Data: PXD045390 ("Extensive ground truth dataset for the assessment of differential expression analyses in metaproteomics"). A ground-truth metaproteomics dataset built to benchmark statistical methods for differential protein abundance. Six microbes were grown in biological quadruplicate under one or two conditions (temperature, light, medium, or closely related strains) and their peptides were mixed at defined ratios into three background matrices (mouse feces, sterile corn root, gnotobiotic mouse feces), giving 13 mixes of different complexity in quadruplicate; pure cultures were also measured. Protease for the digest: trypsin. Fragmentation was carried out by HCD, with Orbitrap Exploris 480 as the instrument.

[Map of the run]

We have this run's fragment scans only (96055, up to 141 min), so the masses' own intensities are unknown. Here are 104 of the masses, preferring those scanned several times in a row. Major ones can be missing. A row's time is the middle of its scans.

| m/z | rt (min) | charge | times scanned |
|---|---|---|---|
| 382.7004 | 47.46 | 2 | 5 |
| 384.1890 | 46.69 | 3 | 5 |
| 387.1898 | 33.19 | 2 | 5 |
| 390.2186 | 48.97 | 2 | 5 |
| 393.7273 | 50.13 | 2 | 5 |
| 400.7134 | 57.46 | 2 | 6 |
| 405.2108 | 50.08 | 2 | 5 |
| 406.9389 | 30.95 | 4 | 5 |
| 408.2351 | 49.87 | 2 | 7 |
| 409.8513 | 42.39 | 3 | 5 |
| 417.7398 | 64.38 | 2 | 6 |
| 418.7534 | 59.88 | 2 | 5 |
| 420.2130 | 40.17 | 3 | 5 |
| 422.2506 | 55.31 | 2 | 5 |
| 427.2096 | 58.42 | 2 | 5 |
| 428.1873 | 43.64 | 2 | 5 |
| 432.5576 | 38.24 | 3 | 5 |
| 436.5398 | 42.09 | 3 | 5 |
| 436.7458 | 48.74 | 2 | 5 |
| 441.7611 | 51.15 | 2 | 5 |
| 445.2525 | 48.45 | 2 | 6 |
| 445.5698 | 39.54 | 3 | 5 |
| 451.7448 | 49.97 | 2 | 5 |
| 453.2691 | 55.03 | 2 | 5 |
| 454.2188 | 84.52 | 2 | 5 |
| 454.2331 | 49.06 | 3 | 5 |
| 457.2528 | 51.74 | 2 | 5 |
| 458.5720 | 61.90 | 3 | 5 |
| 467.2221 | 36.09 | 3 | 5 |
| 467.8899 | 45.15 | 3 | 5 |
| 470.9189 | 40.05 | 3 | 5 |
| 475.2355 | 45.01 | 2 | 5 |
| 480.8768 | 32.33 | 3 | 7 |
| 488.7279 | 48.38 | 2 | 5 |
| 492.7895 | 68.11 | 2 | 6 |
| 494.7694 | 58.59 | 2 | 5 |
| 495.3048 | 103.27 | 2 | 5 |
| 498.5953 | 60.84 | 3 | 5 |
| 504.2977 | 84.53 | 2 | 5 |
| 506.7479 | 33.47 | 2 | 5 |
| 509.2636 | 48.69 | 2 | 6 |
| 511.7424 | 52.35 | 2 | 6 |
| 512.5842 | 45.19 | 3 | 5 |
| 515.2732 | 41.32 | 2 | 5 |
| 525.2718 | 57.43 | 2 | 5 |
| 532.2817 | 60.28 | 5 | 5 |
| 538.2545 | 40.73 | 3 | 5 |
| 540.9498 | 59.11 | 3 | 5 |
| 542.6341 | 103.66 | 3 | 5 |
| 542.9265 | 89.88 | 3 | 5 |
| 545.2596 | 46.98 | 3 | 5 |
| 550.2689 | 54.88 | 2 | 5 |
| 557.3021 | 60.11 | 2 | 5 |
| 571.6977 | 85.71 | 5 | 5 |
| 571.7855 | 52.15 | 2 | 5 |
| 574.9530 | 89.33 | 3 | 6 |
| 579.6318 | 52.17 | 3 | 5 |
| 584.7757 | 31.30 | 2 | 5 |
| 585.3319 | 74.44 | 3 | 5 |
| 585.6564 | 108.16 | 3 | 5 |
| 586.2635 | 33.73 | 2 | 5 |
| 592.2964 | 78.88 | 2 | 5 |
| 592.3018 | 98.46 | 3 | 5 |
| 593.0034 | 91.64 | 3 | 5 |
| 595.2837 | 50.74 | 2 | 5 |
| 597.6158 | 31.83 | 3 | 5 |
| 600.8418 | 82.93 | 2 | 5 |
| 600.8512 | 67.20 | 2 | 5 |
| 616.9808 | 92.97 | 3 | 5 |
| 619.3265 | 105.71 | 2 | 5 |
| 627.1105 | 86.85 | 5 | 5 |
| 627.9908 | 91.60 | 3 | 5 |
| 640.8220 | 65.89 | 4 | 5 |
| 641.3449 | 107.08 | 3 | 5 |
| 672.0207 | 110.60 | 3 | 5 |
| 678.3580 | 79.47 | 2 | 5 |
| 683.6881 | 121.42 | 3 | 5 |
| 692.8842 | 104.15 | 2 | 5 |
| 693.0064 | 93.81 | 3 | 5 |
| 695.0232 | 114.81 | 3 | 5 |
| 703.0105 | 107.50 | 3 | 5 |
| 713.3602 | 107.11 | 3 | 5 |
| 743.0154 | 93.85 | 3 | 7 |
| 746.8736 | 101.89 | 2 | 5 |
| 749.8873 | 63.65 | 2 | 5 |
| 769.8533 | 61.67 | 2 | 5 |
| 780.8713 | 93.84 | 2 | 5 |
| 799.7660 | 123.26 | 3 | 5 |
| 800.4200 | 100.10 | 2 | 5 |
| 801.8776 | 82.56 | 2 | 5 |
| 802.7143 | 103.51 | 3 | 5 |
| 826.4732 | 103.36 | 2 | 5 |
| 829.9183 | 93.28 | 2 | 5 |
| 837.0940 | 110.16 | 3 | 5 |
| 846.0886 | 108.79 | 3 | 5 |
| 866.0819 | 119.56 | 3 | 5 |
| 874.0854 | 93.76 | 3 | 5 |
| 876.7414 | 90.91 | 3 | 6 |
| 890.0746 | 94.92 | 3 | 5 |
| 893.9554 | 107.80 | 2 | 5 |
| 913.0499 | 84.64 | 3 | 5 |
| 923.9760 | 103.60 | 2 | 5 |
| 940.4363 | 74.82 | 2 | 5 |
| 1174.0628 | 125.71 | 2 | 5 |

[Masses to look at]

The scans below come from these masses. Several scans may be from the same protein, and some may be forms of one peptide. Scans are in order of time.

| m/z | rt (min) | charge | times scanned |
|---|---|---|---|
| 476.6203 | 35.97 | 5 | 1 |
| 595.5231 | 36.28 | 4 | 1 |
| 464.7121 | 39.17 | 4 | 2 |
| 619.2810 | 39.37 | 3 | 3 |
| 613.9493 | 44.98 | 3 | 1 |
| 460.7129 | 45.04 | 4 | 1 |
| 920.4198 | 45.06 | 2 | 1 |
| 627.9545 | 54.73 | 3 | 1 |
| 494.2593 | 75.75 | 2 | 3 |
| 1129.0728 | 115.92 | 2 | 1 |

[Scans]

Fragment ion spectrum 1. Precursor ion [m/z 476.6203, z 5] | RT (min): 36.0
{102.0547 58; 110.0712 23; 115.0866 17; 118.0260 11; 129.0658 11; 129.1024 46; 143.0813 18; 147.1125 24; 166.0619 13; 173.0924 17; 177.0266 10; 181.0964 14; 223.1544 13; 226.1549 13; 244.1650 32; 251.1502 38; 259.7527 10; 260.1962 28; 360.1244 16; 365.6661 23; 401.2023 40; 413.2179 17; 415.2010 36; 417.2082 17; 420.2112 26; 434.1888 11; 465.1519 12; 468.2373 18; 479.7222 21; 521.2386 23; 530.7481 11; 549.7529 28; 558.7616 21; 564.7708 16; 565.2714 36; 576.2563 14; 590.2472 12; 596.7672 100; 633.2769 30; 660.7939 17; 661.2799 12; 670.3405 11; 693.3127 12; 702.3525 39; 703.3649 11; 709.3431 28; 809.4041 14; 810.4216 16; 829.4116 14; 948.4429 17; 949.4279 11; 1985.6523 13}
Putative peptide: AEHHTGPVETGAPM(ox)DYKEHEK (confident, 99%)
Explained peaks: 102.05 [Imm-E], 110.07 [Imm-H], 129.10 [y1-H2O], 147.11 [y1], 173.09 [a2], 360.12 [int. PM(ox)D], 365.67 [b7(2+)], 413.22 [y3], 415.20 [b8(2+)], 417.21 [y6(2+)], 479.72 [b9(2+)], 521.24 [b10-H2O(2+)], 549.75 [b11-H2O(2+)], 558.76 [b11(2+)], 564.77 [y9-CH4SO(2+)], 576.26 [b5], 596.77 [y9(2+)], 633.28 [b6], 660.79 [y11(2+)], 670.34 [y5], 829.41 [b8], 948.44 [y7]

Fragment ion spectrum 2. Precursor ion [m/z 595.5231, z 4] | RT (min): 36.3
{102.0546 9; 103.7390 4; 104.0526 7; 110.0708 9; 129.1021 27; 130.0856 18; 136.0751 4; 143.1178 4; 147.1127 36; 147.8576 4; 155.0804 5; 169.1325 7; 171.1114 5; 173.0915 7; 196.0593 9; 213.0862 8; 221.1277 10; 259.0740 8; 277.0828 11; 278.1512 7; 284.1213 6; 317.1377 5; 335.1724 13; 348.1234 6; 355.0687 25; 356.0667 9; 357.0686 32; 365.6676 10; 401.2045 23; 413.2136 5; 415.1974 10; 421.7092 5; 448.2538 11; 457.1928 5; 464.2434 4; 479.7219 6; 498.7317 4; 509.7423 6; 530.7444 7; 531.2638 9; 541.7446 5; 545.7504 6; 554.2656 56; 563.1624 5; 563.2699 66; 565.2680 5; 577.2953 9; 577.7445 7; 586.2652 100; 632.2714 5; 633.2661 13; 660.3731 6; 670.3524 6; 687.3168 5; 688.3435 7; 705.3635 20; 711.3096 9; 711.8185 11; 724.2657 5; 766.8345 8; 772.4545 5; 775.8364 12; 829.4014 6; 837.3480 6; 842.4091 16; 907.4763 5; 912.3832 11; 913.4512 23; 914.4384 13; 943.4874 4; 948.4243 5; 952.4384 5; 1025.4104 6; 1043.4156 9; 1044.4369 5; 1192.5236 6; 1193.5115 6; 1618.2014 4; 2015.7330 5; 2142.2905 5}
Same neutral mass as scan 1, at another charge and at about the same time. Recurring here: scan 1's b7(2+), b8, b8(2+), b9(2+), y1, y3, y5 and y7.
Putative peptide: AEHHTGPVETGAPM(ox)DYKEHEK (fairly confident, 90%)
Explained peaks: 102.05 [Imm-E], 104.05 [Imm-M], 110.07 [Imm-H], 129.10 [y1-H2O], 130.09 [y1-NH3], 136.08 [Imm-Y], 147.11 [y1], 173.09 [a2], 317.14 [b6(2+)], 365.67 [b7(2+)], 413.21 [y3], 415.20 [b8(2+)], 457.19 [b4-H2O], 479.72 [b9(2+)], 632.27 [y10(2+)], 633.27 [b6], 670.35 [y5], 711.31 [y12(2+)], 766.83 [y13-H2O(2+)], 775.84 [y13(2+)], 829.40 [b8], 948.42 [y7], 1192.52 [y9]
Likely also present: EM(ox)AHQELGMK, 2+, precursor 595.27. Ions: 277.08 [b2], 278.15 [y2], 335.17 [y3], 348.12 [b3], 448.25 [y4], 577.30 [y5], 842.41 [y7], 912.38 [b8], 913.45 [y8], 1043.42 [b9]

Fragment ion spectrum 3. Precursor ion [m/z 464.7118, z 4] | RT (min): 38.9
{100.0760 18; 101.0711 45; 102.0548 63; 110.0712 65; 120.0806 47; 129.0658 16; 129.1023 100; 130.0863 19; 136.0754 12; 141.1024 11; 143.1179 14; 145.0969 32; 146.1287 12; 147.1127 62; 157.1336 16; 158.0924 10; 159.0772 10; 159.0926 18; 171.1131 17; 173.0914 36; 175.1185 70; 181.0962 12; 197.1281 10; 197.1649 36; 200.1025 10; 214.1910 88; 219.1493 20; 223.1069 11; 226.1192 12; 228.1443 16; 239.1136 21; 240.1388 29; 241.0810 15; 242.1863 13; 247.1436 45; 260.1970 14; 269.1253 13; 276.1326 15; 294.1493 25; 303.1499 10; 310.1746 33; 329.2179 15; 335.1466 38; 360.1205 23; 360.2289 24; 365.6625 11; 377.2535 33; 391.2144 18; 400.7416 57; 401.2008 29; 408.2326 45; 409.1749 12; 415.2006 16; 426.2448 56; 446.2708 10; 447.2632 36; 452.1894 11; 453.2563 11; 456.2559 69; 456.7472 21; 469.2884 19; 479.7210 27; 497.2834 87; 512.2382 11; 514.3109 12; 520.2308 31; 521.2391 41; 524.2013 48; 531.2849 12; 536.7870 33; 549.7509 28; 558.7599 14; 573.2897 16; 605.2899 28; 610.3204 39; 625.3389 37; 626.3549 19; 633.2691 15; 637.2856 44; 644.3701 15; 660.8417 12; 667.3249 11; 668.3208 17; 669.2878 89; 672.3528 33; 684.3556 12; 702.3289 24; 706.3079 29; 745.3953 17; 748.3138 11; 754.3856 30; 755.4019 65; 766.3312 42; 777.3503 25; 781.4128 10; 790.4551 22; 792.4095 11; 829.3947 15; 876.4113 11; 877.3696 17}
Against scan 2, the neutral mass is about 523.25 Da lighter. Recurring here: that scan's b6, b7(2+), b8, b8(2+), b9(2+) and y1. Moved by the same mass: that scan's y9 to 669.29 (y5 here).
Putative peptide: AEHHTGPVETGAPM(ox)DYK (confident, 99%)
Explained peaks: 102.05 [Imm-E], 110.07 [Imm-H], 129.10 [y1-H2O], 130.09 [y1-NH3], 136.08 [Imm-Y], 147.11 [y1], 173.09 [a2], 303.15 [y5-CH4SO(2+)], 310.17 [y2], 335.15 [y5(2+)], 365.66 [b7(2+)], 415.20 [b8(2+)], 479.72 [b9(2+)], 521.24 [b10-H2O(2+)], 549.75 [b11-H2O(2+)], 558.76 [b11(2+)], 605.29 [y5-CH4SO], 633.27 [b6], 669.29 [y5], 829.39 [b8]
Likely also present: RAPTAQELDDM(ox)K, 3+, precursor 464.23. Ions: 228.14 [b2], 294.15 [y2], 409.17 [y3], 426.24 [b4], 497.28 [b5], 524.20 [y4], 625.34 [b6], 637.29 [y5], 754.39 [b7], 766.33 [y6]

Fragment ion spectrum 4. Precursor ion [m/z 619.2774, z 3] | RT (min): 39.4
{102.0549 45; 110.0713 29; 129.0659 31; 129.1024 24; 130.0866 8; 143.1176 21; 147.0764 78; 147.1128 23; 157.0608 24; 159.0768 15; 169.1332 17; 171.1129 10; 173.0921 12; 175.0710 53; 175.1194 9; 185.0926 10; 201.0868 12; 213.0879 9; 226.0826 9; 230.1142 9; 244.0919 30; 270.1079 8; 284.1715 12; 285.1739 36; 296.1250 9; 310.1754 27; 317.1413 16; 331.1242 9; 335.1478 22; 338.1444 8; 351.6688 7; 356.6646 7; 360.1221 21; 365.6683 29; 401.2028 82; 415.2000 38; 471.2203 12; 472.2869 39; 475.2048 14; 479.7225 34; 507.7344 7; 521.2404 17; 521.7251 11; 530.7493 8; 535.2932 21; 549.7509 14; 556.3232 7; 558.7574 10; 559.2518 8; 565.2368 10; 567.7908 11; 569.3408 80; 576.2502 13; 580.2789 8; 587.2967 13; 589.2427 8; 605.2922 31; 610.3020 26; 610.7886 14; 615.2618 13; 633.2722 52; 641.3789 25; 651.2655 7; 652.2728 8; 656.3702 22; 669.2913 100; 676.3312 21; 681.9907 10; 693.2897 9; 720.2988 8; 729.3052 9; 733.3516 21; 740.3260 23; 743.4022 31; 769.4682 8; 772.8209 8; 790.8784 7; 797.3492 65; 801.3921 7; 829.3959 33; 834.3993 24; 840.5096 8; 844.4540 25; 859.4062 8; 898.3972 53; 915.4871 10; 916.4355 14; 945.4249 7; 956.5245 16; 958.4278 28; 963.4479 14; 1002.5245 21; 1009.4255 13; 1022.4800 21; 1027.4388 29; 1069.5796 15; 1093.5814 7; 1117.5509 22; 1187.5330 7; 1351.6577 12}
The same neutral mass as scan 3, at another charge and at about the same time. Recurring here: that scan's b8, b8(2+), b9(2+), b11(2+), y1, y2, y5 and y5(2+).
Putative peptide: AEHHTGPVETGAPM(ox)DYK (confident, 99%)
Explained peaks: 102.05 [Imm-E], 110.07 [Imm-H], 129.07 [int. GA], 129.10 [y1-H2O], 130.09 [y1-NH3], 147.08 [y2-NH3(2+)], 147.11 [y1], 159.08 [int. TG], 173.09 [a2], 201.09 [b2], 230.11 [int. TGA], 310.18 [y2], 317.14 [b6(2+)], 335.15 [y5(2+)], 338.14 [b3], 356.66 [b7-H2O(2+)], 360.12 [int. PM(ox)D], 365.67 [b7(2+)], 415.20 [b8(2+)], 475.20 [b4], 479.72 [b9(2+)], 521.24 [b10-H2O(2+)], 549.75 [b11-H2O(2+)], 558.76 [b11(2+)], 576.25 [b5], 605.29 [y5-CH4SO], 615.26 [b6-H2O], 633.27 [b6], 669.29 [y5], 676.33 [y6-CH4SO], 733.35 [y7-CH4SO], 740.33 [y6], 797.35 [y7], 829.40 [b8], 834.40 [y8-CH4SO], 898.40 [y8], 958.43 [b9], 1009.43 [y9-H2O], 1027.44 [y9], 1187.53 [b12]

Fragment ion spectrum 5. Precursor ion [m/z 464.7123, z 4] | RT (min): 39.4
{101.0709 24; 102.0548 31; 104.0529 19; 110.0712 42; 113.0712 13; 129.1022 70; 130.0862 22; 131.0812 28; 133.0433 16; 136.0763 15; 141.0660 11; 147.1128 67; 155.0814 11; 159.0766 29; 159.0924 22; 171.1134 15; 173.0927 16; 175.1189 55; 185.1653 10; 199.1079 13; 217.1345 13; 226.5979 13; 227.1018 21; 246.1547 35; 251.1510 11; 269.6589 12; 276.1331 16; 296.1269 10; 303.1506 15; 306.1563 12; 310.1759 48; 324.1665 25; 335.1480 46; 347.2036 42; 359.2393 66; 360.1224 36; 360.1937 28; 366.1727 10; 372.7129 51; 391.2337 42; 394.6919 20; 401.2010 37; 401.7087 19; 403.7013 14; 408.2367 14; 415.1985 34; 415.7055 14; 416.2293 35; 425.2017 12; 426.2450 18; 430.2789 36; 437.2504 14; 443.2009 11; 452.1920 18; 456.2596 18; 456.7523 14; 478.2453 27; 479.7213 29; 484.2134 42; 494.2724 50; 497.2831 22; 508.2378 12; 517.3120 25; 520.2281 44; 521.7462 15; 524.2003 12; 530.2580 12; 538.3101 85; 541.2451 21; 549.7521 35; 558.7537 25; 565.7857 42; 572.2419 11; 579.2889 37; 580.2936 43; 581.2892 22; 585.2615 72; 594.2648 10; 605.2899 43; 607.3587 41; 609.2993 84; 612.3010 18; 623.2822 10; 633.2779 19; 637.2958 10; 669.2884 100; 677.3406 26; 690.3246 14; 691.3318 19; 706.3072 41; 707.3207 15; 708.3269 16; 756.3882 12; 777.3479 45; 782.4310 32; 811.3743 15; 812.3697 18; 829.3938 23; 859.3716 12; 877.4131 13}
Same precursor as scan 3 and at about the same time. Shared peaks include that scan's b8, b8(2+), b9(2+), b11(2+), y1, y2, y5 and y5(2+).
Putative peptide: AEHHTGPVETGAPM(ox)DYK (confident, 99%)
Explained peaks: 102.05 [Imm-E], 104.05 [Imm-M], 110.07 [Imm-H], 129.10 [y1-H2O], 130.09 [y1-NH3], 136.08 [Imm-Y], 147.11 [y1], 173.09 [a2], 303.15 [y5-CH4SO(2+)], 310.18 [y2], 335.15 [y5(2+)], 360.12 [int. PM(ox)D], 415.20 [b8(2+)], 425.20 [y3], 479.72 [b9(2+)], 508.24 [y4-CH4SO], 549.75 [b11-H2O(2+)], 558.75 [b11(2+)], 572.24 [y4], 585.26 [b12-H2O(2+)], 605.29 [y5-CH4SO], 633.28 [b6], 669.29 [y5], 707.32 [b14-H2O(2+)], 811.37 [b8-H2O], 829.39 [b8]
Likely also present: RPDDTPETMTAR, 3+, precursor 463.89. Ions: 175.12 [y1], 246.15 [y2], 347.20 [y3], 478.25 [y4], 484.21 [b4], 579.29 [y5]

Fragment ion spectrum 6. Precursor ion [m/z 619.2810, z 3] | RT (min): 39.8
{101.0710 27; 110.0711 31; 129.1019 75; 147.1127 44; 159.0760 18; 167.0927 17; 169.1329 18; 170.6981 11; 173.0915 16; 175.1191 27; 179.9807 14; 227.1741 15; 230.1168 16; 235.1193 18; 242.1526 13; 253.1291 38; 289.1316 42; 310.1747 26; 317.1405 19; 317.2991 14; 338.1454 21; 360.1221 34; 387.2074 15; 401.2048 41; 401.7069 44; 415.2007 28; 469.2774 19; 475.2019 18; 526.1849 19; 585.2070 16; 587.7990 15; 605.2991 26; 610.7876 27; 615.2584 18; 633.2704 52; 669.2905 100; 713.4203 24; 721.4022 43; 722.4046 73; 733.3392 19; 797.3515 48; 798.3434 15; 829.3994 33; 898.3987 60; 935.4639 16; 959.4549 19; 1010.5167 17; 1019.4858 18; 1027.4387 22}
Same neutral mass as scan 5, at another charge and at about the same time. The peaks in common include scan 5's b6, b8, b8(2+), y1, y2 and y5.
Putative peptide: AEHHTGPVETGAPM(ox)DYK (confident, 99%)
Explained peaks: 110.07 [Imm-H], 129.10 [y1-H2O], 147.11 [y1], 173.09 [a2], 310.17 [y2], 317.14 [b6(2+)], 338.15 [b3], 360.12 [int. PM(ox)D], 415.20 [b8(2+)], 475.20 [b4], 615.26 [b6-H2O], 633.27 [b6], 669.29 [y5], 797.35 [y7], 829.40 [b8], 898.40 [y8], 1027.44 [y9]

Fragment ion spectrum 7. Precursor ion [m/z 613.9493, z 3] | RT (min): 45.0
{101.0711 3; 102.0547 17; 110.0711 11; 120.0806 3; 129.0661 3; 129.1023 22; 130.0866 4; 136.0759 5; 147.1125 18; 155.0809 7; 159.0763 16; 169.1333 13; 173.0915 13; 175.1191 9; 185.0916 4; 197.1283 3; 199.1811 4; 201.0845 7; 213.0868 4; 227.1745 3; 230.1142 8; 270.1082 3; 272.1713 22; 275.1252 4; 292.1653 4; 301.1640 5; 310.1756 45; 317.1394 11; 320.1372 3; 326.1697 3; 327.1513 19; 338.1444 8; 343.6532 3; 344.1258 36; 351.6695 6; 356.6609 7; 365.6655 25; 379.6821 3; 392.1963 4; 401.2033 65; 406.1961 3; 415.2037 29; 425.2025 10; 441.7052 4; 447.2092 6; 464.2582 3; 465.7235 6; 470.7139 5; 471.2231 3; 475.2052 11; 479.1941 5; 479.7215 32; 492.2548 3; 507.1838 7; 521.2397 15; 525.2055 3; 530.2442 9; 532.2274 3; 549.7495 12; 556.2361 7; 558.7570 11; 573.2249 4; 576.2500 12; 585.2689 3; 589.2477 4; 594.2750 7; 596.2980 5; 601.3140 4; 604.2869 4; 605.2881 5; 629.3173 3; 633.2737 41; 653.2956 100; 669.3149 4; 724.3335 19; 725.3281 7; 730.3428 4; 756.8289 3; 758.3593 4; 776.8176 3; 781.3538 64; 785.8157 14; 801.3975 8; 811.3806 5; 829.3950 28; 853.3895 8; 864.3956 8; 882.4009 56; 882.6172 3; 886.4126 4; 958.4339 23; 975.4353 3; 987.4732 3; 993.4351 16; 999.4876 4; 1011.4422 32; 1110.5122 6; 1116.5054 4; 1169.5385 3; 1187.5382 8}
Compared with scan 4, this peptide measures about 15.98 Da lighter. Recurring here: scan 4's b8, b8(2+), b9, b9(2+), b11(2+), b12, y1 and y2. Moved by the same mass, divided by the ion's charge: that scan's y5 to 653.30, y5(2+) to 327.15, y6 to 724.33, y7 to 781.35, y8 to 882.40.
Putative peptide: AEHHTGPVETGAPMDYK (confident, 99%)
Explained peaks: 101.07 [int. GA-CO], 102.05 [Imm-E], 110.07 [Imm-H], 129.07 [int. GA], 129.10 [y1-H2O], 130.09 [y1-NH3], 136.08 [Imm-Y], 147.11 [y1], 155.08 [int. GP], 159.08 [int. TG], 169.13 [int. PV-CO], 173.09 [a2], 197.13 [int. PV], 201.08 [b2], 230.11 [int. TGA], 270.11 [y4-NH3(2+)], 275.13 [int. HH], 292.17 [y2-H2O], 310.18 [y2], 317.14 [b6(2+)], 320.14 [b3-H2O], 326.17 [int. PVE], 327.15 [y5(2+)], 338.14 [b3], 344.13 [int. PMD], 356.66 [b7-H2O(2+)], 365.67 [b7(2+)], 406.20 [b8-H2O(2+)], 415.20 [b8(2+)], 425.20 [y3], 441.71 [y8(2+)], 447.21 [a4], 470.71 [b9-H2O(2+)], 475.21 [b4], 479.72 [b9(2+)], 521.24 [b10-H2O(2+)], 530.24 [b10(2+)], 549.75 [b11-H2O(2+)], 558.76 [b11(2+)], 576.25 [b5], 585.27 [b12-H2O(2+)], 594.28 [b12(2+)], 604.29 [y11(2+)], 633.27 [b6], 653.30 [y5], 724.33 [y6], 756.83 [b15-H2O(2+)], 781.35 [y7], 801.40 [a8], 811.38 [b8-H2O], 829.40 [b8], 864.40 [y8-H2O], 882.40 [y8], 958.43 [b9], 993.44 [y9-H2O], 1011.44 [y9], 1110.51 [y10], 1116.51 [b11], 1169.54 [b12-H2O], 1187.54 [b12]

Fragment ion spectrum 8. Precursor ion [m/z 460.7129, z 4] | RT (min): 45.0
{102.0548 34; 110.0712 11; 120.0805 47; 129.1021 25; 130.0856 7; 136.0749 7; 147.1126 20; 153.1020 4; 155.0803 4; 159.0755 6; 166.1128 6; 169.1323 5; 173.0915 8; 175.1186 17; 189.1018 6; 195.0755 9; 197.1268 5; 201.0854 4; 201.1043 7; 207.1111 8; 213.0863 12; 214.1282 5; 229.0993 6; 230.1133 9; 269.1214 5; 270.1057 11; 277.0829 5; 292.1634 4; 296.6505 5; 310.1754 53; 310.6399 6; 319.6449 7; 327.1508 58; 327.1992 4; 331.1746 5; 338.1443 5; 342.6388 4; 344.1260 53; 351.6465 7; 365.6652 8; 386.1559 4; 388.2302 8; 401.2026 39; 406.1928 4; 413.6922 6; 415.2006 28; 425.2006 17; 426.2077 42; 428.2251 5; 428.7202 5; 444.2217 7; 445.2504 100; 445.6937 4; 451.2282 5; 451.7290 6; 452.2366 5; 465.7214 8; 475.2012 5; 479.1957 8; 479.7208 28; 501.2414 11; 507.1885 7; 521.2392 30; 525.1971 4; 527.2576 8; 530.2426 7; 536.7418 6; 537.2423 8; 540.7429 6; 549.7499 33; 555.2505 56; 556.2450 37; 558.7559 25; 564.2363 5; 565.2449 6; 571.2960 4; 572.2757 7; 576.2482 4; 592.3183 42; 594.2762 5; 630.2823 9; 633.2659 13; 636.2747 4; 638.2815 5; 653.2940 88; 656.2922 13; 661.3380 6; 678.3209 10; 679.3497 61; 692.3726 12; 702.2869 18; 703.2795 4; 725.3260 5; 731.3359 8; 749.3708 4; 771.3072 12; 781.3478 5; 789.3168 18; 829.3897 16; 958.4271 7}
The same neutral mass as scan 7, at another charge and at about the same time. Recurring here: scan 7's b11(2+), b12(2+), y1, y2, y3, y5, y5(2+) and y7.
Putative peptide: AEHHTGPVETGAPMDYK (confident, 99%)
Explained peaks: 102.05 [Imm-E], 110.07 [Imm-H], 129.10 [y1-H2O], 130.09 [y1-NH3], 136.07 [Imm-Y], 147.11 [y1], 159.08 [b4(3+)], 173.09 [a2], 201.09 [b2], 229.10 [b4-H2O(2+)], 230.11 [int. TGA], 292.16 [y2-H2O], 310.18 [y2], 327.15 [y5(2+)], 338.14 [b3], 344.13 [int. PMD], 365.67 [b7(2+)], 406.19 [b8-H2O(2+)], 415.20 [b8(2+)], 425.20 [y3], 475.20 [b4], 479.72 [b9(2+)], 507.19 [int. PMDY], 521.24 [b10-H2O(2+)], 530.24 [b10(2+)], 549.75 [b11-H2O(2+)], 556.25 [y4], 558.76 [b11(2+)], 565.24 [b16(3+)], 576.25 [b5], 594.28 [b12(2+)], 633.27 [b6], 636.27 [y5-NH3], 653.29 [y5], 781.35 [y7], 829.39 [b8], 958.43 [b9]
Likely also present: RGPDEM(ox)SFGNVR, 3+, precursor 460.88. Ions: 175.12 [y1], 214.13 [b2], 388.23 [y3], 426.21 [b4], 445.25 [y4], 555.25 [b5], 592.32 [y5], 679.35 [y6], 702.29 [b6], 789.32 [b7]

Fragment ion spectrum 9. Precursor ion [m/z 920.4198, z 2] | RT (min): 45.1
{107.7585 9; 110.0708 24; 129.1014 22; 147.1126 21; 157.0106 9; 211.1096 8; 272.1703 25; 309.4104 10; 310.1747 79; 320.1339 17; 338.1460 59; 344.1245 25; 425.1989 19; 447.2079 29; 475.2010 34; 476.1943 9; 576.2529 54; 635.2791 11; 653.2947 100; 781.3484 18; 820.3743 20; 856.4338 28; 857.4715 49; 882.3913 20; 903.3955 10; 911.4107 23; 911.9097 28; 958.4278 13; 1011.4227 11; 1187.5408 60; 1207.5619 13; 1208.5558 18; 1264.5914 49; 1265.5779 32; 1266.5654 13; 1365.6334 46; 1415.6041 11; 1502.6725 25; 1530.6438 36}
Same neutral mass as scan 7, at another charge and at about the same time. The peaks in common include that scan's b9, b12, y1, y2, y3, y5, y7 and y8.
Putative peptide: AEHHTGPVETGAPMDYK (confident, 99%)
Explained peaks: 110.07 [Imm-H], 129.10 [y1-H2O], 147.11 [y1], 310.17 [y2], 320.13 [b3-H2O], 338.15 [b3], 344.12 [int. PMD], 425.20 [y3], 447.21 [a4], 475.20 [b4], 576.25 [b5], 635.28 [y5-H2O], 653.29 [y5], 781.35 [y7], 820.37 [y15(2+)], 882.39 [y8], 911.41 [prec-H2O(2+)], 911.91 [prec-NH3(2+)], 958.43 [b9], 1187.54 [b12], 1207.56 [y11], 1208.56 [y11 isotope], 1264.59 [y12], 1266.57 [b13-H2O], 1365.63 [y13], 1502.67 [y14], 1530.64 [b15]

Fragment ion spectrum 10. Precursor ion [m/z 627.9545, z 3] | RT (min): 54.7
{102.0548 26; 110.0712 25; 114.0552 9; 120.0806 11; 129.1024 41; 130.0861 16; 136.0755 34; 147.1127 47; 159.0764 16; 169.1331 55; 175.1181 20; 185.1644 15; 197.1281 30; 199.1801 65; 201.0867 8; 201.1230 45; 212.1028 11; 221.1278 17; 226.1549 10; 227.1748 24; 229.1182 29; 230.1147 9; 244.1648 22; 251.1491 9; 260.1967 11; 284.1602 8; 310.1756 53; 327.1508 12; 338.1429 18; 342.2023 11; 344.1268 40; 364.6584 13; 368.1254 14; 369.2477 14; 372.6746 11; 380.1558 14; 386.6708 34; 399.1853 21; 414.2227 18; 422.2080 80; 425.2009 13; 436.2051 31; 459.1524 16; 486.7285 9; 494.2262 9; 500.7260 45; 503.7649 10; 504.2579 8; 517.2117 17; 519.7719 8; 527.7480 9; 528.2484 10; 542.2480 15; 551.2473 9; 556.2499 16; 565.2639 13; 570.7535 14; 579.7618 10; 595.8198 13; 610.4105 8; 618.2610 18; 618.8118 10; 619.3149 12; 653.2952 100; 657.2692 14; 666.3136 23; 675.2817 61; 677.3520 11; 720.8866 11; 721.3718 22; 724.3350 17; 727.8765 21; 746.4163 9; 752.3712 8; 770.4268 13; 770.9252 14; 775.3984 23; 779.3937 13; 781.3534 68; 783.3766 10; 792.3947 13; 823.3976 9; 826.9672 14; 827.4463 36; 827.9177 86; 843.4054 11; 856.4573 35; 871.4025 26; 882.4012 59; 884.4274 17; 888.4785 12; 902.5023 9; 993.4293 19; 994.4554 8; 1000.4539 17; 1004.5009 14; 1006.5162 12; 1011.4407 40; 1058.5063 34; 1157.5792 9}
Compared with scan 7, this peptide measures about 42.02 Da heavier. The peaks in common include scan 7's y2, y3, y5, y5(2+), y6, y7, y8 and y9. Moved by the same mass, divided by the ion's charge: that scan's b3 to 380.16, b4 to 517.21, b5 to 618.26, b6 to 675.28, b6(2+) to 338.14.
Putative peptide: (ac)-AEHHTGPVETGAPMDYK (confident, 99%)
Explained peaks: 102.05 [Imm-E], 110.07 [Imm-H], 114.06 [b1], 129.10 [y1-H2O], 130.09 [y1-NH3], 136.08 [Imm-Y], 147.11 [y1], 212.10 [int. TGA-H2O], 230.11 [int. TGA], 310.18 [y2], 327.15 [y5(2+)], 338.14 [b6(2+)], 344.13 [int. PMD], 380.16 [b3], 386.67 [b7(2+)], 425.20 [y3], 436.21 [b8(2+)], 500.73 [b9(2+)], 517.21 [b4], 542.25 [b10-H2O(2+)], 551.25 [b10(2+)], 570.75 [b11-H2O(2+)], 579.76 [b11(2+)], 618.26 [b5], 653.30 [y5], 657.27 [b6-H2O], 675.28 [b6], 724.34 [y6], 781.35 [y7], 843.41 [a8], 871.40 [b8], 882.40 [y8], 993.43 [y9-H2O], 1000.45 [b9], 1011.44 [y9]

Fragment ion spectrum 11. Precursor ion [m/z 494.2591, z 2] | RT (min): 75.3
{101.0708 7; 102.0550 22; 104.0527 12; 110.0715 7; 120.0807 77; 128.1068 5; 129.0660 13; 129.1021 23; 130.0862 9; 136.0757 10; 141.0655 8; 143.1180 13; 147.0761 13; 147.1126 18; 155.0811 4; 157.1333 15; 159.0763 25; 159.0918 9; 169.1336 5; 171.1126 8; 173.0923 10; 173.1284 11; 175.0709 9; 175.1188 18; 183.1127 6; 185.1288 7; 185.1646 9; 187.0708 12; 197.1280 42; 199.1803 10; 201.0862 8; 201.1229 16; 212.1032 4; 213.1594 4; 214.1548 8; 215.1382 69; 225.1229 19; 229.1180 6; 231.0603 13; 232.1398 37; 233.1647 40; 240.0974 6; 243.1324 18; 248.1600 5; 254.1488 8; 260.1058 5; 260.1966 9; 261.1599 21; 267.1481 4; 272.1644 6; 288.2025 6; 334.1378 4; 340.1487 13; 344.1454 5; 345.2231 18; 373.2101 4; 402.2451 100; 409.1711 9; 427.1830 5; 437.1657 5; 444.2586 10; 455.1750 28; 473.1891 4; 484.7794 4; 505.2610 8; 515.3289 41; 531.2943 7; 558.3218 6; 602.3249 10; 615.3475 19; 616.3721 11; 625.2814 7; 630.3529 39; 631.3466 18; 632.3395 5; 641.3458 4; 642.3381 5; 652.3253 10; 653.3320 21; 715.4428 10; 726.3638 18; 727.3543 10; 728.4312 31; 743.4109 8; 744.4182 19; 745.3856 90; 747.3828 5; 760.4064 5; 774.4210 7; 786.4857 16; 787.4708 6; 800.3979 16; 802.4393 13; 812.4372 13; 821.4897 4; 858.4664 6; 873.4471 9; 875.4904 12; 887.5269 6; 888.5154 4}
Putative peptide: ELDDLGIGR (confident, 99%)
Explained peaks: 102.06 [a1], 175.12 [y1], 215.14 [a2], 225.12 [b2-H2O], 232.14 [y2], 243.13 [b2], 340.15 [b3-H2O], 344.15 [int. LDD], 345.22 [y3], 402.25 [y4], 455.18 [b4-H2O], 473.19 [b4], 515.33 [y5], 625.28 [b6-H2O], 630.35 [y6], 745.39 [y7], 858.47 [y8]

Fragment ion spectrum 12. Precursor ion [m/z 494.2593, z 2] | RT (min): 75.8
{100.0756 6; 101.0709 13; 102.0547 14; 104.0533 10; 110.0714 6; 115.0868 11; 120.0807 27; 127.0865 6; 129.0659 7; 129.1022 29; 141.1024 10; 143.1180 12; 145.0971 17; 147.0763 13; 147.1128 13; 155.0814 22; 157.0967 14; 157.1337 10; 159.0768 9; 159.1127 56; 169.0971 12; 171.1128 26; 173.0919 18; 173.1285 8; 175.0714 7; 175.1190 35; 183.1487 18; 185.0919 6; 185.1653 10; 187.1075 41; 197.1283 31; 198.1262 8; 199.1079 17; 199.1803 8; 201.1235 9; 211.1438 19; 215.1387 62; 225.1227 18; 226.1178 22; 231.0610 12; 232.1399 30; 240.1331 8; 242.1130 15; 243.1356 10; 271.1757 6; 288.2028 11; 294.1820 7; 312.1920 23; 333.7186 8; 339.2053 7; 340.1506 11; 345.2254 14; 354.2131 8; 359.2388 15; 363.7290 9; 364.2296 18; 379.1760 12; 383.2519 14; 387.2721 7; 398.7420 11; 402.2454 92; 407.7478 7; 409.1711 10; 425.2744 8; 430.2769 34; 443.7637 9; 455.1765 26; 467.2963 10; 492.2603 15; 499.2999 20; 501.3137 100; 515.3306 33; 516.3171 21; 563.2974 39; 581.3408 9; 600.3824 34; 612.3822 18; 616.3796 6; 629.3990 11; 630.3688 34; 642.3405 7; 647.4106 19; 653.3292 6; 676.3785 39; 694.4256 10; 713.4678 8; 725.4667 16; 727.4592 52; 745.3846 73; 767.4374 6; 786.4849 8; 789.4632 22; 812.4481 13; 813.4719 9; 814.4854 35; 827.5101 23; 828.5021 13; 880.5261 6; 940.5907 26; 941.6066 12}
Same precursor as scan 11 and at about the same time. Recurring here: scan 11's b2, y1, y2, y3, y4, y5 and y7.
Putative peptide: ELDDLGIGR (confident, 99%)
Explained peaks: 102.05 [a1], 175.12 [y1], 215.14 [a2], 225.12 [b2-H2O], 232.14 [y2], 243.14 [b2], 340.15 [b3-H2O], 345.23 [y3], 402.25 [y4], 455.18 [b4-H2O], 515.33 [y5], 745.38 [y7]
Likely also present: VSPQKLNLVAAAIR, 3+, precursor 493.97. Ions: 187.11 [b2], 288.20 [y2], 359.24 [y3], 430.28 [y4], 501.31 [y5], 600.38 [y6], 713.47 [y7], 767.44 [b7], 827.51 [y8], 880.53 [b8], 940.59 [y9]

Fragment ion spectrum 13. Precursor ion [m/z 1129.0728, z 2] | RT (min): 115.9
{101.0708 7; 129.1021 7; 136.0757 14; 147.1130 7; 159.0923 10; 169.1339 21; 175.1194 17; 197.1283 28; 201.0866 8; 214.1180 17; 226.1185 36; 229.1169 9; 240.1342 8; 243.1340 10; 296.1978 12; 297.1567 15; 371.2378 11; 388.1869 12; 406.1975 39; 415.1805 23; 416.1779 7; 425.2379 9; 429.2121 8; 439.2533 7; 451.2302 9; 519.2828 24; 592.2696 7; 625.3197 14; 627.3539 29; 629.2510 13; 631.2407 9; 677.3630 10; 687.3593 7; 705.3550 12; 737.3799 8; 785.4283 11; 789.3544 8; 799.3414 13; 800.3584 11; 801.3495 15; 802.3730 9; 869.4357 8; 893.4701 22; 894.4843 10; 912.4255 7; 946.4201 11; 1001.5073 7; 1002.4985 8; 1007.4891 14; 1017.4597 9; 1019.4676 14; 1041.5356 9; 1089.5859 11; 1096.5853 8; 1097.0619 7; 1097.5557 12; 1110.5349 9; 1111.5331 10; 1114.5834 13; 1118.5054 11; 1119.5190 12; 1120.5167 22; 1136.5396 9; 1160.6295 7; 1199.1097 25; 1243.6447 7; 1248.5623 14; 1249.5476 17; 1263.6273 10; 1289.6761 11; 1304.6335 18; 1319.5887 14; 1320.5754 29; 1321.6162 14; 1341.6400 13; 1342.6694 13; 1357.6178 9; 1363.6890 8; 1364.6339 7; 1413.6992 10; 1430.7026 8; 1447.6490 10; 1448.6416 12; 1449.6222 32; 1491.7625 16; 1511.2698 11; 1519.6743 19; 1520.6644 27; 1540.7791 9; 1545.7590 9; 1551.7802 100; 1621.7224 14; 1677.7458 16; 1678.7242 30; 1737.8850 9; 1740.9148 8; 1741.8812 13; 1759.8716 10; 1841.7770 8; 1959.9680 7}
Putative peptide: none found
Seems to contain ions of: ELYLWPINADQQGTPQQVR, 2+, precursor 1128.57. Ions: 175.12 [y1], 243.13 [b2], 406.20 [b3], 519.28 [b4], 627.35 [y5], 785.43 [y7], 1551.78 [y14]

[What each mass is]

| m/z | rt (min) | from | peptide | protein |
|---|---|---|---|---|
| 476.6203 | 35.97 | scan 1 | AEHHTGPVETGAPM(ox)DYKEHEK | Transmembrane protein (Q1MBQ7) |
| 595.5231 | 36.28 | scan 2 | AEHHTGPVETGAPM(ox)DYKEHEK | Transmembrane protein (Q1MBQ7) |
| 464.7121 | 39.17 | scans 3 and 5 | AEHHTGPVETGAPM(ox)DYK | Transmembrane protein (Q1MBQ7) |
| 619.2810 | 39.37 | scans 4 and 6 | AEHHTGPVETGAPM(ox)DYK | Transmembrane protein (Q1MBQ7) |
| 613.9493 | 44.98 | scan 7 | AEHHTGPVETGAPMDYK | Transmembrane protein (Q1MBQ7) |
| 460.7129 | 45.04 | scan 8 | AEHHTGPVETGAPMDYK | Transmembrane protein (Q1MBQ7) |
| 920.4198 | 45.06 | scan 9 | AEHHTGPVETGAPMDYK | Transmembrane protein (Q1MBQ7) |
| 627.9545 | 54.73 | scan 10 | (ac)-AEHHTGPVETGAPMDYK | Transmembrane protein (Q1MBQ7) |
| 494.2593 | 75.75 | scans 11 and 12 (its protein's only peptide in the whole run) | ELDDLGIGR | YjiS-like domain-containing protein (Q1M5K4) (rests on one peptide) |
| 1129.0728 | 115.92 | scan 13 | unknown | - |

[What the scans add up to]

- Scans 1, 2, 3, 4, 5, 6, 7, 8, 9 and 10: 2 peptides of Transmembrane protein (RL4137, Q1MBQ7, Rhizobium johnstonii). These scans cover residues 36-56 of its 108 residues.